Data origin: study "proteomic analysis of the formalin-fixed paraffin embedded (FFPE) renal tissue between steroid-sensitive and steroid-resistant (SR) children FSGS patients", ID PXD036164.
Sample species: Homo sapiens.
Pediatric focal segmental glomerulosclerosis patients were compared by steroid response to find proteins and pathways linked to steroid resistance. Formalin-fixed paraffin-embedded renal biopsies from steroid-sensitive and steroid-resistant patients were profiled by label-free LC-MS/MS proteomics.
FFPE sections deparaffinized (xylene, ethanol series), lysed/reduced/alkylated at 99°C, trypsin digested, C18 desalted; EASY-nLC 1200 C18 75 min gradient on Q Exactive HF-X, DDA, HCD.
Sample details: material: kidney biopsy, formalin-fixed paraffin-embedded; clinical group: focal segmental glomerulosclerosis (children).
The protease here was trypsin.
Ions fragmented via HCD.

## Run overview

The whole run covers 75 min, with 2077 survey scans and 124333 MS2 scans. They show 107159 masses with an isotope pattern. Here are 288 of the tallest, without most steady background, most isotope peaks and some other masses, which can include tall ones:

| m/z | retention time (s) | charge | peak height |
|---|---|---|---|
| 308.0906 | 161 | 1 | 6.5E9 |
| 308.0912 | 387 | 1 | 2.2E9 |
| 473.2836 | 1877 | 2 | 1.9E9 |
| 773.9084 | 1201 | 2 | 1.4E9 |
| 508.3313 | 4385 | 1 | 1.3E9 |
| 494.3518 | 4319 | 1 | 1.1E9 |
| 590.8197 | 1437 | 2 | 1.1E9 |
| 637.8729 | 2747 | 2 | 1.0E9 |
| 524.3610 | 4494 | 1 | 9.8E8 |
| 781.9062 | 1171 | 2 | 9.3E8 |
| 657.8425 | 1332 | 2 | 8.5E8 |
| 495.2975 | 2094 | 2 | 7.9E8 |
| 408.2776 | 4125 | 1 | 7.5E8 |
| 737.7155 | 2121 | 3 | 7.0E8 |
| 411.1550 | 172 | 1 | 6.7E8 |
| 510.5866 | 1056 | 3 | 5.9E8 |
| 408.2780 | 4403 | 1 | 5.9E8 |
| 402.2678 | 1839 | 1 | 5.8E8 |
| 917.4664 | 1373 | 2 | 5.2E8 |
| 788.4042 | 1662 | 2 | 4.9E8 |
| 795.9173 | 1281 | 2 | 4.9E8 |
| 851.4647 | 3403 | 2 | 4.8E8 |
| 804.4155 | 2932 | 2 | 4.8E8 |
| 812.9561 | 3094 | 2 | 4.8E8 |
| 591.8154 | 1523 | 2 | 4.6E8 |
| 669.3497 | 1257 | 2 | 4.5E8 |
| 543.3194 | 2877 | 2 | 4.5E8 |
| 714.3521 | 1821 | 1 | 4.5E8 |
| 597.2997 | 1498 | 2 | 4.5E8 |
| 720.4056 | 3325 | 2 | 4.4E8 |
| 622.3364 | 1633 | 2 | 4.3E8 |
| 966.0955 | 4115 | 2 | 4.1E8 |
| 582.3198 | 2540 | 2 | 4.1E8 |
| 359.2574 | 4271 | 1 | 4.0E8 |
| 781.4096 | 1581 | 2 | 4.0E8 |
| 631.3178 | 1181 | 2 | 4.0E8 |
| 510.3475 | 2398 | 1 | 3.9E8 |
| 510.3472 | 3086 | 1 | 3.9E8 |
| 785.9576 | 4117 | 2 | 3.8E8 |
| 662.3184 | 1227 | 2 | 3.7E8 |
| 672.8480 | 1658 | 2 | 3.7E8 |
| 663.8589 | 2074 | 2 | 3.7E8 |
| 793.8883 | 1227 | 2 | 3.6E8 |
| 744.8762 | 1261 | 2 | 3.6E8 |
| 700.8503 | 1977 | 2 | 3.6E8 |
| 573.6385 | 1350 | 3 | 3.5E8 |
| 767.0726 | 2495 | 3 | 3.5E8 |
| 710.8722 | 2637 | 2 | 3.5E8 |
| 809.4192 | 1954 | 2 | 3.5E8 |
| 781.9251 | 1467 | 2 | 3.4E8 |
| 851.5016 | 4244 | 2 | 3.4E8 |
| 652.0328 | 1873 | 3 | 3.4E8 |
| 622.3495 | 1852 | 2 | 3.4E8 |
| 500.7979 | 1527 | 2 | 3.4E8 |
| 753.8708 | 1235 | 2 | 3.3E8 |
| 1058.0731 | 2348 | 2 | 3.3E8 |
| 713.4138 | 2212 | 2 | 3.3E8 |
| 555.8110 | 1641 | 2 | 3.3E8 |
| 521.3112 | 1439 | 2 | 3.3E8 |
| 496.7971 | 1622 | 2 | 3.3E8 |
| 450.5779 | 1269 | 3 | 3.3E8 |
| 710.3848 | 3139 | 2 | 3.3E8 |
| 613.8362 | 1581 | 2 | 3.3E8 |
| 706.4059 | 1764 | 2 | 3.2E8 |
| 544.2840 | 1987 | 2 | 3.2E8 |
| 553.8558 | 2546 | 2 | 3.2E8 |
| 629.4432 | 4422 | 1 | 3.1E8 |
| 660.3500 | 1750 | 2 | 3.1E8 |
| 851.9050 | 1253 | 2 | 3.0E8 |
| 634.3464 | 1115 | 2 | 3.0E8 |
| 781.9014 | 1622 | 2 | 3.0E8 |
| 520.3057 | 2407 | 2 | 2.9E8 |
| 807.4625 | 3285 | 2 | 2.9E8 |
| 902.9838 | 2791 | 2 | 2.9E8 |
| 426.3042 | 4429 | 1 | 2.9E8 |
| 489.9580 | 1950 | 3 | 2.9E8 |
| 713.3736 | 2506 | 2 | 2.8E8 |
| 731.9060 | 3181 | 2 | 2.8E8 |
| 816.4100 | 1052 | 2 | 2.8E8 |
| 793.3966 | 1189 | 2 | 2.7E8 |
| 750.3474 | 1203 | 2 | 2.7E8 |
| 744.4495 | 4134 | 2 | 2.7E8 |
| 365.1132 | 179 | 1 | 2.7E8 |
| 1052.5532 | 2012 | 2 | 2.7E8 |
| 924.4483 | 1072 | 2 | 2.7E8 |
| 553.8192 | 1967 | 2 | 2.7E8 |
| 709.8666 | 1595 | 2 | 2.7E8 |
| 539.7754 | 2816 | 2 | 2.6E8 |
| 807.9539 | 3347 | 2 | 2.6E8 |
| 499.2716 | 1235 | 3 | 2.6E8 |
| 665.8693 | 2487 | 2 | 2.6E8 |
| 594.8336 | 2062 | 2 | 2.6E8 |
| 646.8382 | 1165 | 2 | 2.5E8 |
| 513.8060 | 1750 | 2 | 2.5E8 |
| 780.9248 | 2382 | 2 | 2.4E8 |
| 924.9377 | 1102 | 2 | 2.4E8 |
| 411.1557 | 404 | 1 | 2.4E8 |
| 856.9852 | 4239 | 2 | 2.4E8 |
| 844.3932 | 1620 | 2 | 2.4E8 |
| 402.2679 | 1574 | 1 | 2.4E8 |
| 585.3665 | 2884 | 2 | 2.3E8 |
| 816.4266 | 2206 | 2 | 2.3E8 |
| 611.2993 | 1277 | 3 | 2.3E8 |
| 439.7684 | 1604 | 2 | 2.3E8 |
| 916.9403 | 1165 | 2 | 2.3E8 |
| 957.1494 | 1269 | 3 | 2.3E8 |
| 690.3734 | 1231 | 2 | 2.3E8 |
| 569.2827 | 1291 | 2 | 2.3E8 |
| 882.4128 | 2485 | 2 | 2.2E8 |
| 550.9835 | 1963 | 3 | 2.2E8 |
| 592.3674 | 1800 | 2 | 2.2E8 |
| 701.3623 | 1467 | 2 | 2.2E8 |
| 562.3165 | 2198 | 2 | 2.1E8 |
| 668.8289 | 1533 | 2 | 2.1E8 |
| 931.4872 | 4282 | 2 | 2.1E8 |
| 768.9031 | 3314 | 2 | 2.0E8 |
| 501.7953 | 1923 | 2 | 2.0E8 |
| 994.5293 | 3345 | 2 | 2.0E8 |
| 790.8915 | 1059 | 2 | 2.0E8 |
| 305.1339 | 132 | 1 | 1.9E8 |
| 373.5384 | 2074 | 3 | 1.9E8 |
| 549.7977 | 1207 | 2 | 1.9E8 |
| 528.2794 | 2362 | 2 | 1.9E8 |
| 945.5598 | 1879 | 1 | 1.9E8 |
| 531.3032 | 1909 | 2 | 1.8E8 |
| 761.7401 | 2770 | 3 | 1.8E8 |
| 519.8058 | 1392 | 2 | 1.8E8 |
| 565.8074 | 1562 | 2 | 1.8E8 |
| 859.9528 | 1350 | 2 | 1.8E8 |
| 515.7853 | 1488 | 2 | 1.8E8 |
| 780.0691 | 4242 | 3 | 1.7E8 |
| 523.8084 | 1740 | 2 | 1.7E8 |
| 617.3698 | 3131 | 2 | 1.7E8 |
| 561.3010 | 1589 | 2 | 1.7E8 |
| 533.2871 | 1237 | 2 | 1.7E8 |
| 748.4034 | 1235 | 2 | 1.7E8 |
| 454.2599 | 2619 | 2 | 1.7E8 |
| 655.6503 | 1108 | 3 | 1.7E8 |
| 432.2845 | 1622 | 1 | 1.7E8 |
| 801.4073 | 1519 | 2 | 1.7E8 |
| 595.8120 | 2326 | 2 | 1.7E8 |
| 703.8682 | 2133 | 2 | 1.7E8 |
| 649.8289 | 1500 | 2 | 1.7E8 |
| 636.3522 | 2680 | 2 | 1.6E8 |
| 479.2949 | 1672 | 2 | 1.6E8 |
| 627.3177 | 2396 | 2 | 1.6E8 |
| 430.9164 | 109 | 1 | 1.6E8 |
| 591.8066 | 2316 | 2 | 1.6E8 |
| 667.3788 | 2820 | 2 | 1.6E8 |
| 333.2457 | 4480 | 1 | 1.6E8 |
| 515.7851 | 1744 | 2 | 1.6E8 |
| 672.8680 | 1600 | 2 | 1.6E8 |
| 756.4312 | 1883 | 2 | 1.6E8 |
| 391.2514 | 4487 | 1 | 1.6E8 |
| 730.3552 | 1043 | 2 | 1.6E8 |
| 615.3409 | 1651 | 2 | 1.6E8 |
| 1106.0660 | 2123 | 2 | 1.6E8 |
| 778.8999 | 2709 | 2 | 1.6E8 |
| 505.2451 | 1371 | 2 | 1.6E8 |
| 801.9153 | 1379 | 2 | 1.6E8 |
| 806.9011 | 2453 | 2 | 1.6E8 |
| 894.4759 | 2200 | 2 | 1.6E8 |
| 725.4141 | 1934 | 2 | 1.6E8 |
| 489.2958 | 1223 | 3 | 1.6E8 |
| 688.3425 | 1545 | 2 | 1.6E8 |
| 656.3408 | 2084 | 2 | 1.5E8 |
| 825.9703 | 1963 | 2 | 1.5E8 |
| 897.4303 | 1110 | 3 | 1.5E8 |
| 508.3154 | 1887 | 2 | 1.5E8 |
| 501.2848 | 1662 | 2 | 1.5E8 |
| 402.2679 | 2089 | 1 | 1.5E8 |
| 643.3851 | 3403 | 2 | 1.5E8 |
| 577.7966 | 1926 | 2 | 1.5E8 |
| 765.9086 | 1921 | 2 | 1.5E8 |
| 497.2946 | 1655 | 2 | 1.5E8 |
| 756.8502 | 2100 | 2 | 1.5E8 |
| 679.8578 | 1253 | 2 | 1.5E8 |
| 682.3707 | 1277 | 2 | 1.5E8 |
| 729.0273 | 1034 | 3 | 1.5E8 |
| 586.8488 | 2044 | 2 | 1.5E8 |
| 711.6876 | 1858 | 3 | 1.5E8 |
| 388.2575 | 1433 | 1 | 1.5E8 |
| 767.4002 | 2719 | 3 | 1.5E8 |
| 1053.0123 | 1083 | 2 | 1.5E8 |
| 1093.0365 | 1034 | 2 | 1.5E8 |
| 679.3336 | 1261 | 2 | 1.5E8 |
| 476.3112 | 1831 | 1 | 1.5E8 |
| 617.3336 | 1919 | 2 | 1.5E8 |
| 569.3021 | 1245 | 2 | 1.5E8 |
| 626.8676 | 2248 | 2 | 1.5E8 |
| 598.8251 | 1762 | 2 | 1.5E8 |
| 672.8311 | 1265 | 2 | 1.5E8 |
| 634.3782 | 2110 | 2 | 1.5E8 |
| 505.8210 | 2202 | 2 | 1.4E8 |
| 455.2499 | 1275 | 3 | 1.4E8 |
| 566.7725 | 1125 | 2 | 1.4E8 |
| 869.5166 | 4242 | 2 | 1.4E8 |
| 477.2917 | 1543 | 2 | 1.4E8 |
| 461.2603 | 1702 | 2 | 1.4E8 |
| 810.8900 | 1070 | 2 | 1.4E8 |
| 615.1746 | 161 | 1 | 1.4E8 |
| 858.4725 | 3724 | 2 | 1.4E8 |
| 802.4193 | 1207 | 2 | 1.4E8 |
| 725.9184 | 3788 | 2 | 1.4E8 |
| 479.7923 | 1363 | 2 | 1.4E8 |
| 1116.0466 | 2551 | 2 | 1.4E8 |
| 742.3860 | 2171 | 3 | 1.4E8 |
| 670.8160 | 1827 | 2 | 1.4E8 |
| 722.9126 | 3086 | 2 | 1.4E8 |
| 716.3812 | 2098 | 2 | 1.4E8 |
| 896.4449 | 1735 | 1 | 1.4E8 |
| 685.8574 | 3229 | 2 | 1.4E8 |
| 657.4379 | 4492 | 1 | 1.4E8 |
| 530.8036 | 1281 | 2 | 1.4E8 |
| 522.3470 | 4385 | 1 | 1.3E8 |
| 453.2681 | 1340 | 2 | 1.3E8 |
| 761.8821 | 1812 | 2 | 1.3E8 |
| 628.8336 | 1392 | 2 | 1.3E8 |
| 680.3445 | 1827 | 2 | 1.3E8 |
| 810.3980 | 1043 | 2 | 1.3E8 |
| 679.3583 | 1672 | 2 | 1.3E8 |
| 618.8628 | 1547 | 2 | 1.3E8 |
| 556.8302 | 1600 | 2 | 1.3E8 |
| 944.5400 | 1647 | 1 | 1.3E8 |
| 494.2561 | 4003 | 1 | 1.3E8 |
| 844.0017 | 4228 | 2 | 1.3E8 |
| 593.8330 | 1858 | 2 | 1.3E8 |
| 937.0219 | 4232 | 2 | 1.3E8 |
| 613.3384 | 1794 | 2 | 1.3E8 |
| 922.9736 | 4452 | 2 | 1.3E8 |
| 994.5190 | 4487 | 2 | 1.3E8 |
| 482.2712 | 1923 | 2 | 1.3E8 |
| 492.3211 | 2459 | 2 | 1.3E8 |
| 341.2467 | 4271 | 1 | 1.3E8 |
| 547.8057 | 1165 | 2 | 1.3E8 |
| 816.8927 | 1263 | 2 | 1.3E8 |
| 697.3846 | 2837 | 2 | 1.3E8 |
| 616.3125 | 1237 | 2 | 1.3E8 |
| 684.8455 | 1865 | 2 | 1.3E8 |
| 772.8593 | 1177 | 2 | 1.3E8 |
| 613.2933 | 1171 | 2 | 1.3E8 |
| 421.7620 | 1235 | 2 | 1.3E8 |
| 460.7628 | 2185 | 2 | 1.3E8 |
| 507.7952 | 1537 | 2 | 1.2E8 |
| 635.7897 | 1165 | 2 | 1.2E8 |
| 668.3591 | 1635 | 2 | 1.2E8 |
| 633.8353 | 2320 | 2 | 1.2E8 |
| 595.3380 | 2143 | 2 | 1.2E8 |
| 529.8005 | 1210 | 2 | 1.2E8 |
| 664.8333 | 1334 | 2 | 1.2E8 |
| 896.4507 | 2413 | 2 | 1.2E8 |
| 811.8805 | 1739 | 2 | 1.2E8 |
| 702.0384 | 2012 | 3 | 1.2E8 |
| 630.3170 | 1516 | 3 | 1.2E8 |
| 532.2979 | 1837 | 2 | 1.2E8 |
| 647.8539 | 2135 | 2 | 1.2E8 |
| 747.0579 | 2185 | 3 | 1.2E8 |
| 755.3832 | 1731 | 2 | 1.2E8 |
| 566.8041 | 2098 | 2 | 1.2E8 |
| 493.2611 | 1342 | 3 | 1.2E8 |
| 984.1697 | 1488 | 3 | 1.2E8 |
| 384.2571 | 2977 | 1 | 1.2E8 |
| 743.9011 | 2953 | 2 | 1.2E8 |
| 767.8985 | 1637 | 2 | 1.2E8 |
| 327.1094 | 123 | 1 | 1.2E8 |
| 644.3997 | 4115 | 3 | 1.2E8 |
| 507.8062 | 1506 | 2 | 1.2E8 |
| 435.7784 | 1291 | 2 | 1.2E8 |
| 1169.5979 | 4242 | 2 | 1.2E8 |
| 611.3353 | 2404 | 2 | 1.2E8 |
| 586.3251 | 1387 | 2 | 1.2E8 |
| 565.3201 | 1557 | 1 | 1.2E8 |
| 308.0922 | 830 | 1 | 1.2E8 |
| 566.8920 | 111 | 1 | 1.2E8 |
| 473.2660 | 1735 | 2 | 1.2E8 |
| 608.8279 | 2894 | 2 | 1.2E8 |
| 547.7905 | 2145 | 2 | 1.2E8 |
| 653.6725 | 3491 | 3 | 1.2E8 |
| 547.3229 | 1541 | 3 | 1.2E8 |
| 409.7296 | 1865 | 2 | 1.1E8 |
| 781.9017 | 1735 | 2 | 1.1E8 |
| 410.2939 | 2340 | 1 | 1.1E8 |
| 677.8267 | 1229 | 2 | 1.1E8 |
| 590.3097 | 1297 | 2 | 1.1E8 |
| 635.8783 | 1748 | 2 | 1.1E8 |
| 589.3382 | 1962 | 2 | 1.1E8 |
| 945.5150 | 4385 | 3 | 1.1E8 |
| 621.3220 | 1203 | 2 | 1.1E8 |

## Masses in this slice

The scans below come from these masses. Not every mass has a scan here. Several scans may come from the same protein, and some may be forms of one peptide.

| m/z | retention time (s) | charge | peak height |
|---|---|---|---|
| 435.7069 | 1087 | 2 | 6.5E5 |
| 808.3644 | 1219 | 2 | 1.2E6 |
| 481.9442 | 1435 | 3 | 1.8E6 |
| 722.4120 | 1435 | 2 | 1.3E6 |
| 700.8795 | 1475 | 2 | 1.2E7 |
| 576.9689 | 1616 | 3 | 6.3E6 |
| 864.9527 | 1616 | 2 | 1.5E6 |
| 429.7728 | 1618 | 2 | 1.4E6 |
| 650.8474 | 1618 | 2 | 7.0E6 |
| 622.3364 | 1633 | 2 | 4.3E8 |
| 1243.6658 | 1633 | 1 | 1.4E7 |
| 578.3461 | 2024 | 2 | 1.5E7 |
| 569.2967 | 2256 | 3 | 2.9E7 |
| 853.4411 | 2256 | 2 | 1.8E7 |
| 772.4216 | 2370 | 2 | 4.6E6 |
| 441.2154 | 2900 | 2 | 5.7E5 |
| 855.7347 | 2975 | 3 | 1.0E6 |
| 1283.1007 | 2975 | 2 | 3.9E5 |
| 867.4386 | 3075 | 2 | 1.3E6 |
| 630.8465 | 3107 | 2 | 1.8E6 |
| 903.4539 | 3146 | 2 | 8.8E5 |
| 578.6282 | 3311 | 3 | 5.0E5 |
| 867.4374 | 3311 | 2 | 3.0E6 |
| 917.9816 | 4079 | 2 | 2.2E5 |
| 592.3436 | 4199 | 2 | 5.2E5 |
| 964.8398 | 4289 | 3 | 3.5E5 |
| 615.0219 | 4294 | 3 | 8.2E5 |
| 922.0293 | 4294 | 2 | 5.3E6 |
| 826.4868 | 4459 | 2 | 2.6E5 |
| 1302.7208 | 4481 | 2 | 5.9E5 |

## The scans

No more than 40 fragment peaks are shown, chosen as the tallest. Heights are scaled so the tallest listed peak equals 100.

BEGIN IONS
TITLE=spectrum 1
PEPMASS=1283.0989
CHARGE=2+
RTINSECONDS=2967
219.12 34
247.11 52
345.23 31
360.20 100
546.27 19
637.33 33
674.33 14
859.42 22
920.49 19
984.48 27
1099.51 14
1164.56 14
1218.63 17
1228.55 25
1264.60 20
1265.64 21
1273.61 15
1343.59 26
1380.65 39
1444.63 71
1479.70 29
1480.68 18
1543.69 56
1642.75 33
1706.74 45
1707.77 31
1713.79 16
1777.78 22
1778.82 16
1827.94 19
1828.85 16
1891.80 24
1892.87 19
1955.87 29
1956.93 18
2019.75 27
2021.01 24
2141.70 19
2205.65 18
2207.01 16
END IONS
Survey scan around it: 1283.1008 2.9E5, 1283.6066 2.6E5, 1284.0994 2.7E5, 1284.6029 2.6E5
Proposed peptide: M(ox)VIWGANAYVTDEDSM(ox)IYEGIR
Estimated confidence: secure, 99%
Annotation: 219.12 [a2], 247.11 [b2], 345.23 [y3], 360.20 [b3], 546.27 [b4], 637.33 [y5], 674.33 [b6], 859.42 [b8], 984.48 [y8], 1099.51 [y9], 1164.56 [y10-CH4SO], 1228.55 [y10], 1343.59 [y11], 1444.63 [y12], 1479.70 [y13-CH4SO], 1543.69 [y13], 1642.75 [y14-CH4SO], 1706.74 [y14], 1713.79 [y15-CH4SO], 1777.78 [y15], 1891.80 [y16]

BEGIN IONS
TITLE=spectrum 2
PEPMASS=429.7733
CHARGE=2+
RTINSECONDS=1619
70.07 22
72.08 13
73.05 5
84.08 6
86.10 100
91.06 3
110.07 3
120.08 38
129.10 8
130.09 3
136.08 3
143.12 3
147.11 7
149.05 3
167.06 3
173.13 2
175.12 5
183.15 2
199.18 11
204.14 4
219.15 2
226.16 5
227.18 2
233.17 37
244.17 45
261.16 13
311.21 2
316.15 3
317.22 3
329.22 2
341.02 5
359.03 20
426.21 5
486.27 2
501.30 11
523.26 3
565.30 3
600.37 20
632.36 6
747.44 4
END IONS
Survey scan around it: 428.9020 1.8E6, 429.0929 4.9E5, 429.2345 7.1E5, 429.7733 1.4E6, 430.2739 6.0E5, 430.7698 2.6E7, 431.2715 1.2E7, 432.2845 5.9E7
Proposed peptide: LLTDVIGK
Estimated confidence: probable, 90%
Annotation: 72.08 [immonium V], 84.08 [immonium K-NH3], 86.10 [immonium L/I], 129.10 [y1-H2O], 130.09 [y1-NH3], 147.11 [y1], 199.18 [a2], 204.14 [y2], 227.18 [b2], 316.15 [int TDV], 317.22 [y3], 632.36 [y6]

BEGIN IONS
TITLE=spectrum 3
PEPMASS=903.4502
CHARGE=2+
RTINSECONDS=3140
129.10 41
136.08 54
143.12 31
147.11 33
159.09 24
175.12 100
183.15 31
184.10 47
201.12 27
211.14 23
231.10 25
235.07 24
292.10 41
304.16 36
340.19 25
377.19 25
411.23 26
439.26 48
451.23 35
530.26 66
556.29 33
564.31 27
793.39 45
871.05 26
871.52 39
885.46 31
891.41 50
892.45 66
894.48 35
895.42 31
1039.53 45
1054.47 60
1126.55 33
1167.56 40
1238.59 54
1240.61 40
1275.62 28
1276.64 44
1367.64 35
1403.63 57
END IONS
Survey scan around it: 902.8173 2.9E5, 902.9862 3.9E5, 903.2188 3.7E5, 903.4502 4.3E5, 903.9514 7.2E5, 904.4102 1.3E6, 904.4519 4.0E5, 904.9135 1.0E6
Proposed peptide: K(succ)PLEALYGYDYFAR
Estimated confidence: favoured, 80%
Next best: anything else, outside chance, 20%
Annotation: 136.08 [immonium Y], 175.12 [y1], 201.12 [a1], 340.19 [int PLE], 411.23 [int PLEA], 439.26 [b3], 556.29 [y4], 891.41 [y7], 1054.47 [y8], 1167.56 [y9], 1238.59 [y10], 1367.64 [y11]

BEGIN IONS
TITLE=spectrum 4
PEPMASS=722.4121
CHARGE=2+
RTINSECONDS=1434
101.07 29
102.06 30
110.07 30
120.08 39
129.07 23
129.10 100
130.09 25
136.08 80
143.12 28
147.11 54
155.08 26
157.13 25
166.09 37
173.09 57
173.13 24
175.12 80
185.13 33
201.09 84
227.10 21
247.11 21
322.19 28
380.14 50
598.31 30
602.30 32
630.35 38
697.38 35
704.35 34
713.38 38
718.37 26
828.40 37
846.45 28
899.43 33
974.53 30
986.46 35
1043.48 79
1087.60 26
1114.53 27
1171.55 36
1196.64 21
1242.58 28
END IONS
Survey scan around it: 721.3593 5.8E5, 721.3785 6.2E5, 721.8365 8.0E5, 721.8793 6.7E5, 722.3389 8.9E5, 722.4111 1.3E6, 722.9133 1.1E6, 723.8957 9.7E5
Proposed peptide: LATALQKLEEAEK
Estimated confidence: secure, 99%
Annotation: 101.07 [immonium Q], 102.06 [immonium E], 129.10 [y1-H2O], 130.09 [y1-NH3], 147.11 [y1], 157.13 [a2], 185.13 [b2], 630.35 [y11^2], 718.37 [y6], 846.45 [y7], 1087.60 [y9]

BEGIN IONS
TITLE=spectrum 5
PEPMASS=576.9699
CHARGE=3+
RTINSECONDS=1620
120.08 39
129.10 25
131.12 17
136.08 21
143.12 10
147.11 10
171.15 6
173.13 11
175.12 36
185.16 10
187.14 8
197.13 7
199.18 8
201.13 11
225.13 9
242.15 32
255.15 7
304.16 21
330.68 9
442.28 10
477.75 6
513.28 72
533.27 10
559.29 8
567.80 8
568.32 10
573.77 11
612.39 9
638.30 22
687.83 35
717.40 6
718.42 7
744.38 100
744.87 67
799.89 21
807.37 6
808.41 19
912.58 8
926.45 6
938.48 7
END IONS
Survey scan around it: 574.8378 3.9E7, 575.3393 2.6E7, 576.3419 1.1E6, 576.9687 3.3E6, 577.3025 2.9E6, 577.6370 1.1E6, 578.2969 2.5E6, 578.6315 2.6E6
Proposed peptide: IQLVEEELDRAQ(deam)ER
Estimated confidence: probable, 95%
Annotation: 175.12 [y1], 225.13 [b2-NH3], 242.15 [b2], 304.16 [y2], 330.68 [y5^2], 573.77 [y9^2], 638.30 [y10^2], 687.83 [y11^2], 744.38 [y12^2], 799.89 [y13-NH3^2], 808.41 [y13^2]

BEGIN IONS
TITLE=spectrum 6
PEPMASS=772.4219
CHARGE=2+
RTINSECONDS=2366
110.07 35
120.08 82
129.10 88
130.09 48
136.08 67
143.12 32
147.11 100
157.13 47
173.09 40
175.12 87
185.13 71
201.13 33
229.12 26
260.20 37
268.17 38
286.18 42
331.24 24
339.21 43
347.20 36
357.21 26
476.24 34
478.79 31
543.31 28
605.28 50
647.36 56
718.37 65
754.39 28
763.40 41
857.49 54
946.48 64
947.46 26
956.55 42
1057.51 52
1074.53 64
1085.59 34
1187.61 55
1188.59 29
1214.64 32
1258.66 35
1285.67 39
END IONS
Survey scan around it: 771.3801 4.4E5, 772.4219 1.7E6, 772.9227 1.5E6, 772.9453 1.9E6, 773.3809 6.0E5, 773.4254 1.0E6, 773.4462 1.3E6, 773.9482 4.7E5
Compared with scan 4, this peptide measures about 100.02 Da heavier. Recurring here: that scan's b2, y1 and y6. Shifted by that mass: scan 4's y7 to 946.48, y9 to 1187.61.
Proposed peptide: LATALQK(succ)LEEAEK
Estimated confidence: probable, 90%
Annotation: 129.10 [y1-H2O], 130.09 [y1-NH3], 147.11 [y1], 157.13 [a2], 173.09 [int AT], 185.13 [b2], 268.17 [b3-H2O], 339.21 [b4-H2O], 347.20 [y3], 357.21 [b4], 476.24 [y4], 605.28 [y5], 718.37 [y6], 763.40 [p-H2O^2], 946.48 [y7], 1057.51 [y8-NH3], 1074.53 [y8], 1187.61 [y9], 1258.66 [y10]

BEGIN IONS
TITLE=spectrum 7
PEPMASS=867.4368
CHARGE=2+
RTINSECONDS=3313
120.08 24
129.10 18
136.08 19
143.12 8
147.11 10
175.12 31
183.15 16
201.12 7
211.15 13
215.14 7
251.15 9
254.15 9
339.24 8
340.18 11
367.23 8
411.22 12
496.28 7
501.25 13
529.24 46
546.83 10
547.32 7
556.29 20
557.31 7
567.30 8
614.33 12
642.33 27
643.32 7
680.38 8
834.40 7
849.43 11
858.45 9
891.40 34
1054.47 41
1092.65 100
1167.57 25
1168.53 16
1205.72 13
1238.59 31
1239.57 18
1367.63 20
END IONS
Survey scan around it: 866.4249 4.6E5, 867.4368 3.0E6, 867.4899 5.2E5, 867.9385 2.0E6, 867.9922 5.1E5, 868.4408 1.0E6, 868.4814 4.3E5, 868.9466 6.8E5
Proposed peptide: K(fo)PLEALYGYDYFAR
Estimated confidence: favoured, 75%
Next best: anything else, outside chance, 25%
Annotation: 120.08 [immonium F], 129.10 [a1], 136.08 [immonium Y], 175.12 [y1], 183.15 [int PL-CO], 211.15 [int PL], 254.15 [b2], 339.24 [a3], 367.23 [b3], 411.22 [int PLEA], 496.28 [b4], 556.29 [y4], 891.40 [y7], 1054.47 [y8], 1238.59 [y10], 1367.63 [y11]

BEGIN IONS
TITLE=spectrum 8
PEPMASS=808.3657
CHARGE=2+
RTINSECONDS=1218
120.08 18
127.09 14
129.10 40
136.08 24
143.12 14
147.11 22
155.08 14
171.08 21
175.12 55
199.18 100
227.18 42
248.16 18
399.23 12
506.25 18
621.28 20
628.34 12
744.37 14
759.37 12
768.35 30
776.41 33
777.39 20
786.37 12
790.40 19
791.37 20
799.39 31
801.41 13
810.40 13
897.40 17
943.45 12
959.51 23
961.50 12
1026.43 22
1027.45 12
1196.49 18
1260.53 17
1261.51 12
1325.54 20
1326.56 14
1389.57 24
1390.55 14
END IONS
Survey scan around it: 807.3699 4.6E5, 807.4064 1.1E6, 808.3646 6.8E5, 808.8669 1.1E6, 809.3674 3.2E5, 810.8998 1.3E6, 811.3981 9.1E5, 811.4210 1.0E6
Proposed peptide: LIESM(ox)EEFDEETK
Estimated confidence: secure, 99%
Annotation: 120.08 [immonium F], 129.10 [y1-H2O], 147.11 [y1], 199.18 [a2], 227.18 [b2], 248.16 [y2], 506.25 [y4], 621.28 [y5], 768.35 [y6], 1026.43 [y8], 1325.54 [y11-CH4SO]

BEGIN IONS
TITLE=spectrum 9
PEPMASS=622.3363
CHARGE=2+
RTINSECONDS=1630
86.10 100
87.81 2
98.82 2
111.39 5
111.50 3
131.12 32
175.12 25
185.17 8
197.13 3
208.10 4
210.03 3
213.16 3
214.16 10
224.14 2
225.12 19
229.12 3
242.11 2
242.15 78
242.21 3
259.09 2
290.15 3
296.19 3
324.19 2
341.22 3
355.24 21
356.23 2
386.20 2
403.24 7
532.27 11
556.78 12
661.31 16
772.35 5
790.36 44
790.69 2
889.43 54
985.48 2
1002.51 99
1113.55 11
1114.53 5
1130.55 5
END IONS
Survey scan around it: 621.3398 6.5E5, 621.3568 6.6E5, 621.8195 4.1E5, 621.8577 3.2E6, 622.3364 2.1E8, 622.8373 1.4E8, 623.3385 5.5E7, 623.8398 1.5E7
Proposed peptide: IQLVEEELDR
Estimated confidence: secure, 99%
Annotation: 86.10 [immonium L/I], 175.12 [y1], 185.17 [int LV-CO], 213.16 [int LV], 214.16 [a2], 224.14 [b2-H2O], 225.12 [b2-NH3], 229.12 [int VE], 242.15 [b2], 259.09 [int EE], 290.15 [y2], 355.24 [b3], 403.24 [y3], 532.27 [y4], 556.78 [y9-H2O^2], 661.31 [y5], 772.35 [y6-H2O], 790.36 [y6], 889.43 [y7], 1002.51 [y8], 1113.55 [y9-NH3]

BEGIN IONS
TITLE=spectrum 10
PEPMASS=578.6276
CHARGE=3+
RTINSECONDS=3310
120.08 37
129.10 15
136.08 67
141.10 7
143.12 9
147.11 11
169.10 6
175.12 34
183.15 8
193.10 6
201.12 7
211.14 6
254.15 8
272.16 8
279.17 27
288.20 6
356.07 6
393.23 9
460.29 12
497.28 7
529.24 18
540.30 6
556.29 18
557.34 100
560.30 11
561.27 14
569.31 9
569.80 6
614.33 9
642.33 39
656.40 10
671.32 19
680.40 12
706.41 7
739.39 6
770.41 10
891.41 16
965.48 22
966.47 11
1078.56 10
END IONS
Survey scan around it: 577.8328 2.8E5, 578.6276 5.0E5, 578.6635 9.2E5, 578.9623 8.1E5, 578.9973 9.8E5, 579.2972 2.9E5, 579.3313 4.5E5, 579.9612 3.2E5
Proposed peptide: K(fo)PLEALYGYDYFAR
Estimated confidence: uncertain, 50%
Next best: (fo)-KPLEALYGYDYFAR, outside chance, 5%; anything else, uncertain, 45%
Too few site-determining ions to place the modification firmly.
Annotation (best match): 120.08 [immonium F], 129.10 [a1], 136.08 [immonium Y], 175.12 [y1], 254.15 [b2], 393.23 [y3], 556.29 [y4], 671.32 [y5], 680.40 [b6], 891.41 [y7]

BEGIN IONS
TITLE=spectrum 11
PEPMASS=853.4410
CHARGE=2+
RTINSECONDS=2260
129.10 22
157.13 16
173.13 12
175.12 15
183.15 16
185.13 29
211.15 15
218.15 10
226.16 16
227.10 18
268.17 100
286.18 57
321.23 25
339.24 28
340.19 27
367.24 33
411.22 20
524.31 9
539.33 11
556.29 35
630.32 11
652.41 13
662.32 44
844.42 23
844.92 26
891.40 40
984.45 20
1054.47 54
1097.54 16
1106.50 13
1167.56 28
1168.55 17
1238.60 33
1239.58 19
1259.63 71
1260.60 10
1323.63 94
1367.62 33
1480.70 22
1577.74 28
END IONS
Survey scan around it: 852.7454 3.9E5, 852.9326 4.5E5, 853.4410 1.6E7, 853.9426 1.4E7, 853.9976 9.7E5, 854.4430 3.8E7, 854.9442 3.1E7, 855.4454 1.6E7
Proposed peptide: KPLEALYGYDYFAR
Estimated confidence: secure, 99%
Annotation: 175.12 [y1], 226.16 [b2], 321.23 [b3-H2O], 339.24 [b3], 411.22 [int PLEA], 524.31 [int PLEAL], 539.33 [b5], 556.29 [y4], 652.41 [b6], 844.42 [p-H2O^2], 844.92 [p-NH3^2], 891.40 [y7], 1054.47 [y8], 1167.56 [y9], 1238.60 [y10], 1367.62 [y11], 1480.70 [y12], 1577.74 [y13]

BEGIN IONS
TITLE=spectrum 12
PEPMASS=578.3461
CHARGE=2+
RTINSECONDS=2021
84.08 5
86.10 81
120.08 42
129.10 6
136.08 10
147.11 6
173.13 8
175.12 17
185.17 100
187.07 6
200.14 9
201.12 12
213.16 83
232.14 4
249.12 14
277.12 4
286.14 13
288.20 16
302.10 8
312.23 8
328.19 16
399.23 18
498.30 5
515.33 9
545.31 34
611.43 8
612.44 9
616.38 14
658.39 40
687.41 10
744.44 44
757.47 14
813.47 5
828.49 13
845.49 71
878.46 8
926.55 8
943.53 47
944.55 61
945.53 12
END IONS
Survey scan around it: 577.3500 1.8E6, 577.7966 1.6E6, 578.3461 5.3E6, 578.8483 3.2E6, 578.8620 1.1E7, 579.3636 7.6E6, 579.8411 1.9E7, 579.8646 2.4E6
Proposed peptide: LVDAVLGAEIR
Estimated confidence: secure, 99%
Annotation: 86.10 [immonium L/I], 175.12 [y1], 185.17 [a2], 187.07 [int DA], 213.16 [b2], 286.14 [int VDA], 288.20 [y2], 328.19 [b3], 399.23 [b4], 498.30 [b5], 545.31 [y5], 658.39 [y6], 757.47 [y7], 828.49 [y8], 943.53 [y9]

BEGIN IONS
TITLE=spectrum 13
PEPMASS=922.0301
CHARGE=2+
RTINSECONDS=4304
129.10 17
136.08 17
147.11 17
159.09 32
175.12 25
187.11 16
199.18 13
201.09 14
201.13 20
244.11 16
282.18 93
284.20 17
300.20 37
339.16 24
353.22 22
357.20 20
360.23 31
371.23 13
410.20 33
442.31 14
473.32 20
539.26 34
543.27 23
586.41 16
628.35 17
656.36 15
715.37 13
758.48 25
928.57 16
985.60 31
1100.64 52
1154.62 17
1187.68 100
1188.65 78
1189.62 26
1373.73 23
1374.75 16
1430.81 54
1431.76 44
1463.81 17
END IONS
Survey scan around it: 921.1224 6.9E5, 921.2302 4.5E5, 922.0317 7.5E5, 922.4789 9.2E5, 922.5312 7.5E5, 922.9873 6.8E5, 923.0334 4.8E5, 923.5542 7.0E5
Proposed peptide: VSLLGWSDGGITALIAAAK
Estimated confidence: secure, 99%
Annotation: 129.10 [y1-H2O], 147.11 [y1], 159.09 [immonium W], 201.13 [y2-NH3], 282.18 [b3-H2O], 284.20 [int LLG], 300.20 [b3], 357.20 [int LGW], 360.23 [y4], 758.48 [y8], 928.57 [y10], 985.60 [y11], 1100.64 [y12], 1187.68 [y13], 1373.73 [y14]

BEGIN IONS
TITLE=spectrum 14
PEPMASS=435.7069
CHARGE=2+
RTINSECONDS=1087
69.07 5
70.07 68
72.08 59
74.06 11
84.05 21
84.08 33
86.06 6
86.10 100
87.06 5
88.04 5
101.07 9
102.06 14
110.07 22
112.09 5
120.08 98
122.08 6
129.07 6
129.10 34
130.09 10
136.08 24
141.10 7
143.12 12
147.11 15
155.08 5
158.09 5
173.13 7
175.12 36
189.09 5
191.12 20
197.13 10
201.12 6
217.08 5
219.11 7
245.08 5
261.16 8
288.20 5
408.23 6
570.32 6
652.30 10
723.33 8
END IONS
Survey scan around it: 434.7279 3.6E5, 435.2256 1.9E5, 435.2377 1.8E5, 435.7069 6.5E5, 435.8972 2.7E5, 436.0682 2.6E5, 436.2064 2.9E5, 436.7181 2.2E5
Proposed peptide: FADEFNK
Estimated confidence: secure, 99%
Annotation: 84.05 [immonium E-H2O], 84.08 [immonium K-NH3], 87.06 [immonium N], 88.04 [immonium D], 102.06 [immonium E], 120.08 [immonium F], 129.10 [y1-H2O], 130.09 [y1-NH3], 147.11 [y1], 191.12 [a2], 219.11 [b2], 261.16 [y2], 408.23 [y3], 652.30 [y5], 723.33 [y6]

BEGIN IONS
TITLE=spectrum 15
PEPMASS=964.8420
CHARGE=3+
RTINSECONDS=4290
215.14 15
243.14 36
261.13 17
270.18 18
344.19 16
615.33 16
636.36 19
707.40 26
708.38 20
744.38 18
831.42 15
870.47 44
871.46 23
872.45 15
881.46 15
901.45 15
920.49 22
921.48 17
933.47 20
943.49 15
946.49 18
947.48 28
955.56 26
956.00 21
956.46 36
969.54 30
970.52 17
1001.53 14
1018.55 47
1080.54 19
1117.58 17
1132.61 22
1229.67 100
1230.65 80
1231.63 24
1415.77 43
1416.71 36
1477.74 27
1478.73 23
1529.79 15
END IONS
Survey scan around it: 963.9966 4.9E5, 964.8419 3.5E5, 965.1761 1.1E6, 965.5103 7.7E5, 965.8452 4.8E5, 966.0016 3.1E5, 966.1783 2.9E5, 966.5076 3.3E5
Proposed peptide: GVLETFSGTETNKIWPYVYAFLQTK
Estimated confidence: probable, 90%
Annotation: 270.18 [b3], 615.33 [y10^2], 636.36 [y5], 707.40 [y6], 708.38 [y11^2], 870.47 [y7], 969.54 [y8], 1132.61 [y9], 1229.67 [y10], 1477.74 [b14]

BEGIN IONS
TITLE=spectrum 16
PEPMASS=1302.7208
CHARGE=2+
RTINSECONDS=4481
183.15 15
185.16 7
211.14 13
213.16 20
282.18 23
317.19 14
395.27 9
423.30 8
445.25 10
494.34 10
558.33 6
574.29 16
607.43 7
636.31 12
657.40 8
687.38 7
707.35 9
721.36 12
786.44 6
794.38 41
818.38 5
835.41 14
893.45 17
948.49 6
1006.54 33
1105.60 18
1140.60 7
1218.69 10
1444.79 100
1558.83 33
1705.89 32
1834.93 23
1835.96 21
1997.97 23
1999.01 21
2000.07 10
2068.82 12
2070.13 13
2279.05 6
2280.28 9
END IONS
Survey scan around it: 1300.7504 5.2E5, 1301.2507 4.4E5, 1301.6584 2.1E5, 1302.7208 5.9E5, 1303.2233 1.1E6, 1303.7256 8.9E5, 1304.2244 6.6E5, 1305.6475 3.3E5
Proposed peptide: LVLPIAYEFNPELVLVSAGFDAAR
Estimated confidence: secure, 99%
Annotation: 183.15 [int LP-CO], 185.16 [a2], 211.14 [int LP], 213.16 [b2], 282.18 [int PIA], 317.19 [y3], 395.27 [int LPIA], 423.30 [b4], 445.25 [int PIAY], 574.29 [int PIAYE], 607.43 [b6], 636.31 [y6], 707.35 [y7], 721.36 [int PIAYEF], 794.38 [y8], 893.45 [y9], 1006.54 [y10], 1105.60 [y11], 1218.69 [y12], 1444.79 [y14], 1558.83 [y15], 1705.89 [y16], 1834.93 [y17]

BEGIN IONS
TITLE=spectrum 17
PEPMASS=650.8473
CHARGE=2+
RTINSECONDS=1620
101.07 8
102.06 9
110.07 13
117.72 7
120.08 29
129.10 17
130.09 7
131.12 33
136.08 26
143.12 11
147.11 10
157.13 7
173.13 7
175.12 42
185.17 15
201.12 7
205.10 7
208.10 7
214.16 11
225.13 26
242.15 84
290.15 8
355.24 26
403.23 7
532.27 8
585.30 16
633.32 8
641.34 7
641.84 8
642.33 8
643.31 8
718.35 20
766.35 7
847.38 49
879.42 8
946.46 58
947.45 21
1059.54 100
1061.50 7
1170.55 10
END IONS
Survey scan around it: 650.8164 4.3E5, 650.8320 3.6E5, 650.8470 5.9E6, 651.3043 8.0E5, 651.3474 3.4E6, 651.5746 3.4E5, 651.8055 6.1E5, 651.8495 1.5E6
Compared with scan 9, the neutral mass is about 57.02 Da heavier. The peaks in common include scan 9's b2, b3, y1, y2, y3 and y4. Shifted by that mass: that scan's y6 to 847.38, y7 to 946.46, y8 to 1059.54.
Proposed peptide: IQLVEE(cam)ELDR
Estimated confidence: uncertain, 55%
Next best: IQLVE(cam)EELDR, outside chance, 15%; IQLVEEE(cam)LDR, outside chance, 5%; anything else, outside chance, 25%
Too few site-determining ions to place the modification firmly.
Annotation (best match): 101.07 [immonium Q], 102.06 [immonium E], 175.12 [y1], 214.16 [a2], 225.13 [b2-NH3], 242.15 [b2], 290.15 [y2], 355.24 [b3], 403.23 [y3], 532.27 [y4], 585.30 [y9-H2O^2], 641.84 [p-H2O^2], 642.33 [p-NH3^2], 847.38 [y6], 946.46 [y7], 1059.54 [y8]

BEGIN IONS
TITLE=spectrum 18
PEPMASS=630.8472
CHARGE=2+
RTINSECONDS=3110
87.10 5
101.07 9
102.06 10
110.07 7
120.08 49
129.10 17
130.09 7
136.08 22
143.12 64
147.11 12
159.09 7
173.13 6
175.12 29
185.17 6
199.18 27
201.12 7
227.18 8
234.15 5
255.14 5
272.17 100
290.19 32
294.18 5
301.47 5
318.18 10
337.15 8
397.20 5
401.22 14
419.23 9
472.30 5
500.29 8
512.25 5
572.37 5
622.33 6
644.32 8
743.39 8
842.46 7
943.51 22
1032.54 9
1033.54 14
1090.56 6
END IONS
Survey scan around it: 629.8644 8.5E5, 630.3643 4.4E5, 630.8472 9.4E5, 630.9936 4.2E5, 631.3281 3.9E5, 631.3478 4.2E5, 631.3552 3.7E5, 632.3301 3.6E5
Proposed peptide: (cam)-LFTVVAWDPR
Estimated confidence: probable, 85%
Next best: anything else, outside chance, 15%
Annotation: 120.08 [immonium F], 143.12 [a1], 159.09 [immonium W], 173.13 [int TV-CO], 175.12 [y1], 201.12 [int TV], 255.14 [y2-NH3], 272.17 [y2], 290.19 [a2], 318.18 [b2], 401.22 [b3-H2O], 419.23 [b3], 500.29 [b4-H2O], 622.33 [p-NH3^2], 644.32 [y5], 743.39 [y6], 842.46 [y7], 943.51 [y8], 1090.56 [y9]

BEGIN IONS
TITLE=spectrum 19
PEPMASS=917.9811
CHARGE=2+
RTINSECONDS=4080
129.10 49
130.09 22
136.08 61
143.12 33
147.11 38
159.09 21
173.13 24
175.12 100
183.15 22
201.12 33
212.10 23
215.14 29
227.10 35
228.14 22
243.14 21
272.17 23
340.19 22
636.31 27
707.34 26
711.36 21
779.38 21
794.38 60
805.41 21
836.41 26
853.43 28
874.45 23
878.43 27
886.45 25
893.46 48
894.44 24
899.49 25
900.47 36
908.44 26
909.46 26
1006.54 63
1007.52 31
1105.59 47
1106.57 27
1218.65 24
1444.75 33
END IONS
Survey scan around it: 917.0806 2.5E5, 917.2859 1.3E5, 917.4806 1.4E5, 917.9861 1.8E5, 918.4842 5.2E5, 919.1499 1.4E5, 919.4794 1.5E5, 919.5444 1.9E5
Against scan 16, this peptide measures about 769.48 Da lighter. Recurring here: that scan's y6, y7, y8, y9, y10 and y11.
Proposed peptide: EFNPELVLVSAGFDAAR
Estimated confidence: secure, 99%
Annotation: 175.12 [y1], 340.19 [int PEL], 636.31 [y6], 707.34 [y7], 794.38 [y8], 853.43 [y16^2], 893.46 [y9], 909.46 [p-NH3^2], 1006.54 [y10], 1105.59 [y11]

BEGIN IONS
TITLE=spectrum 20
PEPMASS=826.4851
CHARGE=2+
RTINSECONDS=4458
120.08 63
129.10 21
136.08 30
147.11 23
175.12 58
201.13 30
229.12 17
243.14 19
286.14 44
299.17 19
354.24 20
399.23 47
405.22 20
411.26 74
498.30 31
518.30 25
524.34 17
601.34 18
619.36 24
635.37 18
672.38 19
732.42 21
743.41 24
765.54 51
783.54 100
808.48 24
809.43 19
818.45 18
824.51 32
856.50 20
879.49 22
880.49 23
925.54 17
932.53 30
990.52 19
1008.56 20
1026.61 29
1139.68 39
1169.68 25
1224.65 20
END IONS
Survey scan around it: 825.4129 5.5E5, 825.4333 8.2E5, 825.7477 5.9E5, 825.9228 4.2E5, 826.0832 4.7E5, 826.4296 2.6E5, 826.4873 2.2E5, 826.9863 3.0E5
Proposed peptide: ALGAAVEALLAALGAANR
Estimated confidence: probable, 90%
Annotation: 175.12 [y1], 601.34 [y6], 672.38 [y7], 743.41 [y8], 856.50 [y9], 1169.68 [y12]

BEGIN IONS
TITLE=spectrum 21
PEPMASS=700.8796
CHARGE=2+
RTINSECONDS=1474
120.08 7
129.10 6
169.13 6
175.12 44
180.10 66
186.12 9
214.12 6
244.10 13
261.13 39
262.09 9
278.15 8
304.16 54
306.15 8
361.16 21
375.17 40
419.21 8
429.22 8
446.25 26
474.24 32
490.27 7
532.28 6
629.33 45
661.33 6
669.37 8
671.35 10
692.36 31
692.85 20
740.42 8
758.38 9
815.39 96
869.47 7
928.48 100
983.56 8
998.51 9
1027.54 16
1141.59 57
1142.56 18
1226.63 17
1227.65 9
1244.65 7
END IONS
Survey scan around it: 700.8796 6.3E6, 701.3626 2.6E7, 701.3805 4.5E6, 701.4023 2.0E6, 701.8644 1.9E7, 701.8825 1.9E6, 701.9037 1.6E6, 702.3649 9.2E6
Proposed peptide: RIQ(deam)LVEEELDR
Estimated confidence: uncertain, 60%
Next best: anything else, uncertain, 40%
Annotation: 175.12 [y1], 532.28 [y4], 692.36 [p-NH3^2], 740.42 [b6], 869.47 [b7], 998.51 [b8], 1226.63 [b10], 1244.65 [y10]

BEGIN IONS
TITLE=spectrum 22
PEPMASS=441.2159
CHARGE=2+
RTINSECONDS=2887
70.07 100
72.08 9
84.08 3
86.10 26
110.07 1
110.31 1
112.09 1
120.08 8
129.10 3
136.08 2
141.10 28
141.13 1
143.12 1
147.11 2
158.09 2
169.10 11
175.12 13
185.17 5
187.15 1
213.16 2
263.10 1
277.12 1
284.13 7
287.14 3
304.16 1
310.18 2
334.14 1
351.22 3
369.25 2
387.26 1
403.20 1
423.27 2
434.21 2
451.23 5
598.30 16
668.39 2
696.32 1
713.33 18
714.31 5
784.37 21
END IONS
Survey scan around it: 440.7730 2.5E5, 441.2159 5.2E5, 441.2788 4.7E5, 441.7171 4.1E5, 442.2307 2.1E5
Proposed peptide: PADFFER
Estimated confidence: secure, 99%
Annotation: 70.07 [immonium P], 112.09 [immonium R-NH3], 120.08 [immonium F], 141.10 [a2], 158.09 [y1-NH3], 169.10 [b2], 175.12 [y1], 263.10 [int DF], 277.12 [int FE], 284.13 [b3], 287.14 [y2-NH3], 304.16 [y2], 334.14 [int ADF], 434.21 [y3-NH3], 598.30 [y4], 713.33 [y5], 784.37 [y6]

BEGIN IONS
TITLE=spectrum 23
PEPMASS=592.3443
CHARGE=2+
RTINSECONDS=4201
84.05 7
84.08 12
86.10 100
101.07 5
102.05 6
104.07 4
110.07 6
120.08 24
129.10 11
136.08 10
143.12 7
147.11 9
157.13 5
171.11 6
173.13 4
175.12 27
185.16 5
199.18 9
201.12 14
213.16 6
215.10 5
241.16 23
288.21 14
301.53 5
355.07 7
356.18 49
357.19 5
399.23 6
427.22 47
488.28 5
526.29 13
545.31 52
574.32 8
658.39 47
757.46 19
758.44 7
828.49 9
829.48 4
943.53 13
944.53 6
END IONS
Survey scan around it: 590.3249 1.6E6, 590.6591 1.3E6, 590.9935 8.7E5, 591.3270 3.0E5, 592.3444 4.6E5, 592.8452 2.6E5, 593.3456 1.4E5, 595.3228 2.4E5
Against scan 12, the neutral mass is about 28.00 Da heavier. Shared peaks include that scan's y1, y2, y5, y6, y7, y8 and y9. Moved by the same mass: scan 12's b2 to 241.16, b3 to 356.18, b4 to 427.22, b5 to 526.29.
Proposed peptide: (fo)-LVDAVLGAEIR
Estimated confidence: probable, 90%
Annotation: 84.05 [immonium E-H2O], 86.10 [immonium L/I], 102.05 [immonium E], 143.12 [int AV-CO], 171.11 [int AV], 175.12 [y1], 213.16 [a2], 215.10 [int VD], 241.16 [b2], 288.21 [y2], 356.18 [b3], 399.23 [a4], 427.22 [b4], 488.28 [y4], 526.29 [b5], 545.31 [y5], 658.39 [y6], 757.46 [y7], 828.49 [y8], 943.53 [y9]

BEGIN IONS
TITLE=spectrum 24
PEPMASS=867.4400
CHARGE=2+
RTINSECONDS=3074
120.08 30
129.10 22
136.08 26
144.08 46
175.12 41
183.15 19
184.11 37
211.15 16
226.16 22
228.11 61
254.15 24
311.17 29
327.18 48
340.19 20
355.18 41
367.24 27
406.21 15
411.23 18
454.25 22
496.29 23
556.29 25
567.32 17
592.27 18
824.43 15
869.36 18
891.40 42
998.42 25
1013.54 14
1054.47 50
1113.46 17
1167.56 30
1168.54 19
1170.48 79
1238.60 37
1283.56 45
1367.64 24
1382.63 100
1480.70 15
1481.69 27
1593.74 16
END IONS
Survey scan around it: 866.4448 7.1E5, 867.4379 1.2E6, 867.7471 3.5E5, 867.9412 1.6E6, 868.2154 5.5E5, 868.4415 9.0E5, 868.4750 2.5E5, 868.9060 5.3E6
Compared with scan 11, the neutral mass is about 28.00 Da heavier. Recurring here: that scan's y1, y4, y7, y8, y9, y10, y11 and y12. Shifted by that mass: that scan's b2 to 254.15, b3 to 367.24, b5 to 567.32.
Proposed peptide: K(fo)PLEALYGYDYFAR
Estimated confidence: probable, 85%
Next best: anything else, outside chance, 15%
Annotation: 120.08 [immonium F], 129.10 [a1], 136.08 [immonium Y], 175.12 [y1], 226.16 [a2], 254.15 [b2], 340.19 [int PLE], 367.24 [b3], 411.23 [int PLEA], 496.29 [b4], 556.29 [y4], 567.32 [b5], 891.40 [y7], 1054.47 [y8], 1167.56 [y9], 1238.60 [y10], 1367.64 [y11], 1480.70 [y12]

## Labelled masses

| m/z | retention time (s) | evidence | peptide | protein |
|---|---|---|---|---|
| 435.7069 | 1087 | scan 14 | FADEFNK | BPHL |
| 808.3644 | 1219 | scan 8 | LIESM(ox)EEFDEETK | ACMSD |
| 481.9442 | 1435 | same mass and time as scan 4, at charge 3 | LATALQKLEEAEK | TPM4 (or a close relative) |
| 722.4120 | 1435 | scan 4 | LATALQKLEEAEK | TPM4 (or a close relative) |
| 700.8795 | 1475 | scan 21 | RIQ(deam)LVEEELDR (uncertain) | TPM4 (or a close relative), if the peptide is right |
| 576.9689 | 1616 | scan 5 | IQLVEEELDRAQ(deam)ER | TPM4 (or a close relative) |
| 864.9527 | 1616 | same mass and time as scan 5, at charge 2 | IQLVEEELDRAQ(deam)ER | TPM4 (or a close relative) |
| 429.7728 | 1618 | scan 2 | LLTDVIGK | ACMSD |
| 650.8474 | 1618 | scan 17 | IQLVEE(cam)ELDR (uncertain) | TPM4 (or a close relative), if the peptide is right |
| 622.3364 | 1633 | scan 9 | IQLVEEELDR | TPM4 (or a close relative) |
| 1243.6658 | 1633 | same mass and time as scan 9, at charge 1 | IQLVEEELDR | TPM4 (or a close relative) |
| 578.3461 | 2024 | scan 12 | LVDAVLGAEIR | HDAC6 |
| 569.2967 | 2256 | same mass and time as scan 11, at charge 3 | KPLEALYGYDYFAR | BPHL |
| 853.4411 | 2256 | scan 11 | KPLEALYGYDYFAR | BPHL |
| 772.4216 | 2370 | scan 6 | LATALQK(succ)LEEAEK | TPM4 (or a close relative) |
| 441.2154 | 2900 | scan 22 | PADFFER | BPHL |
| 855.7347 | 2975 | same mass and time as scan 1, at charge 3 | M(ox)VIWGANAYVTDEDSM(ox)IYEGIR | BPHL |
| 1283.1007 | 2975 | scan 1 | M(ox)VIWGANAYVTDEDSM(ox)IYEGIR | BPHL |
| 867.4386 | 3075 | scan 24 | K(fo)PLEALYGYDYFAR | BPHL |
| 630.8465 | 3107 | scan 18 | (cam)-LFTVVAWDPR | BPHL |
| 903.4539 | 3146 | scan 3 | K(succ)PLEALYGYDYFAR (uncertain) | BPHL, if the peptide is right |
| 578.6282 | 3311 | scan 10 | K(fo)PLEALYGYDYFAR (only a guess) | BPHL, if the peptide is right |
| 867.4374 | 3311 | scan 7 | K(fo)PLEALYGYDYFAR (uncertain) | BPHL, if the peptide is right |
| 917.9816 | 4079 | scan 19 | EFNPELVLVSAGFDAAR | HDAC6 |
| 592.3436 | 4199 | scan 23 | (fo)-LVDAVLGAEIR | HDAC6 |
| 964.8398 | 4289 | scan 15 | GVLETFSGTETNKIWPYVYAFLQTK | AK3 |
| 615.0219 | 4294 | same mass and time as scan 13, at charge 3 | VSLLGWSDGGITALIAAAK | BPHL |
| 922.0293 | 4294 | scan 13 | VSLLGWSDGGITALIAAAK | BPHL |
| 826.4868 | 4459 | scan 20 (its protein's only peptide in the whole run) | ALGAAVEALLAALGAANR | CTF1 (rests on one peptide) |
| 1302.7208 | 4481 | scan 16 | LVLPIAYEFNPELVLVSAGFDAAR | HDAC6 |

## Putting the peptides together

- Scans 1, 11, 13, 14, 18, 22 and 24: 6 peptides of Serine hydrolase BPHL (BPHL, Q86WA6). These scans cover residues 88-97, 110-116, 133-151, 159-180, 191-204 and 278-284 of its 291 residues. Scans 3, 7 and 10 may belong here too.
- Scans 2 and 8: 2 peptides of 2-amino-3-carboxymuconate-6-semialdehyde decarboxylase (ACMSD, Q8TDX5). These scans cover residues 276-283 and 304-316 of its 336 residues.
- Scans 4, 5, 6 and 9: 3 peptides of Tropomyosin alpha-4 chain (TPM4, P67936). These scans cover residues 56-82 of its 248 residues. Each could also come from a close relative. Scans 17 and 21 may belong here too.
- Scans 12, 16, 19 and 23: 3 peptides of Protein deacetylase HDAC6 (HDAC6, Q9UBN7). These scans cover residues 194-204 and 722-745 of its 1215 residues.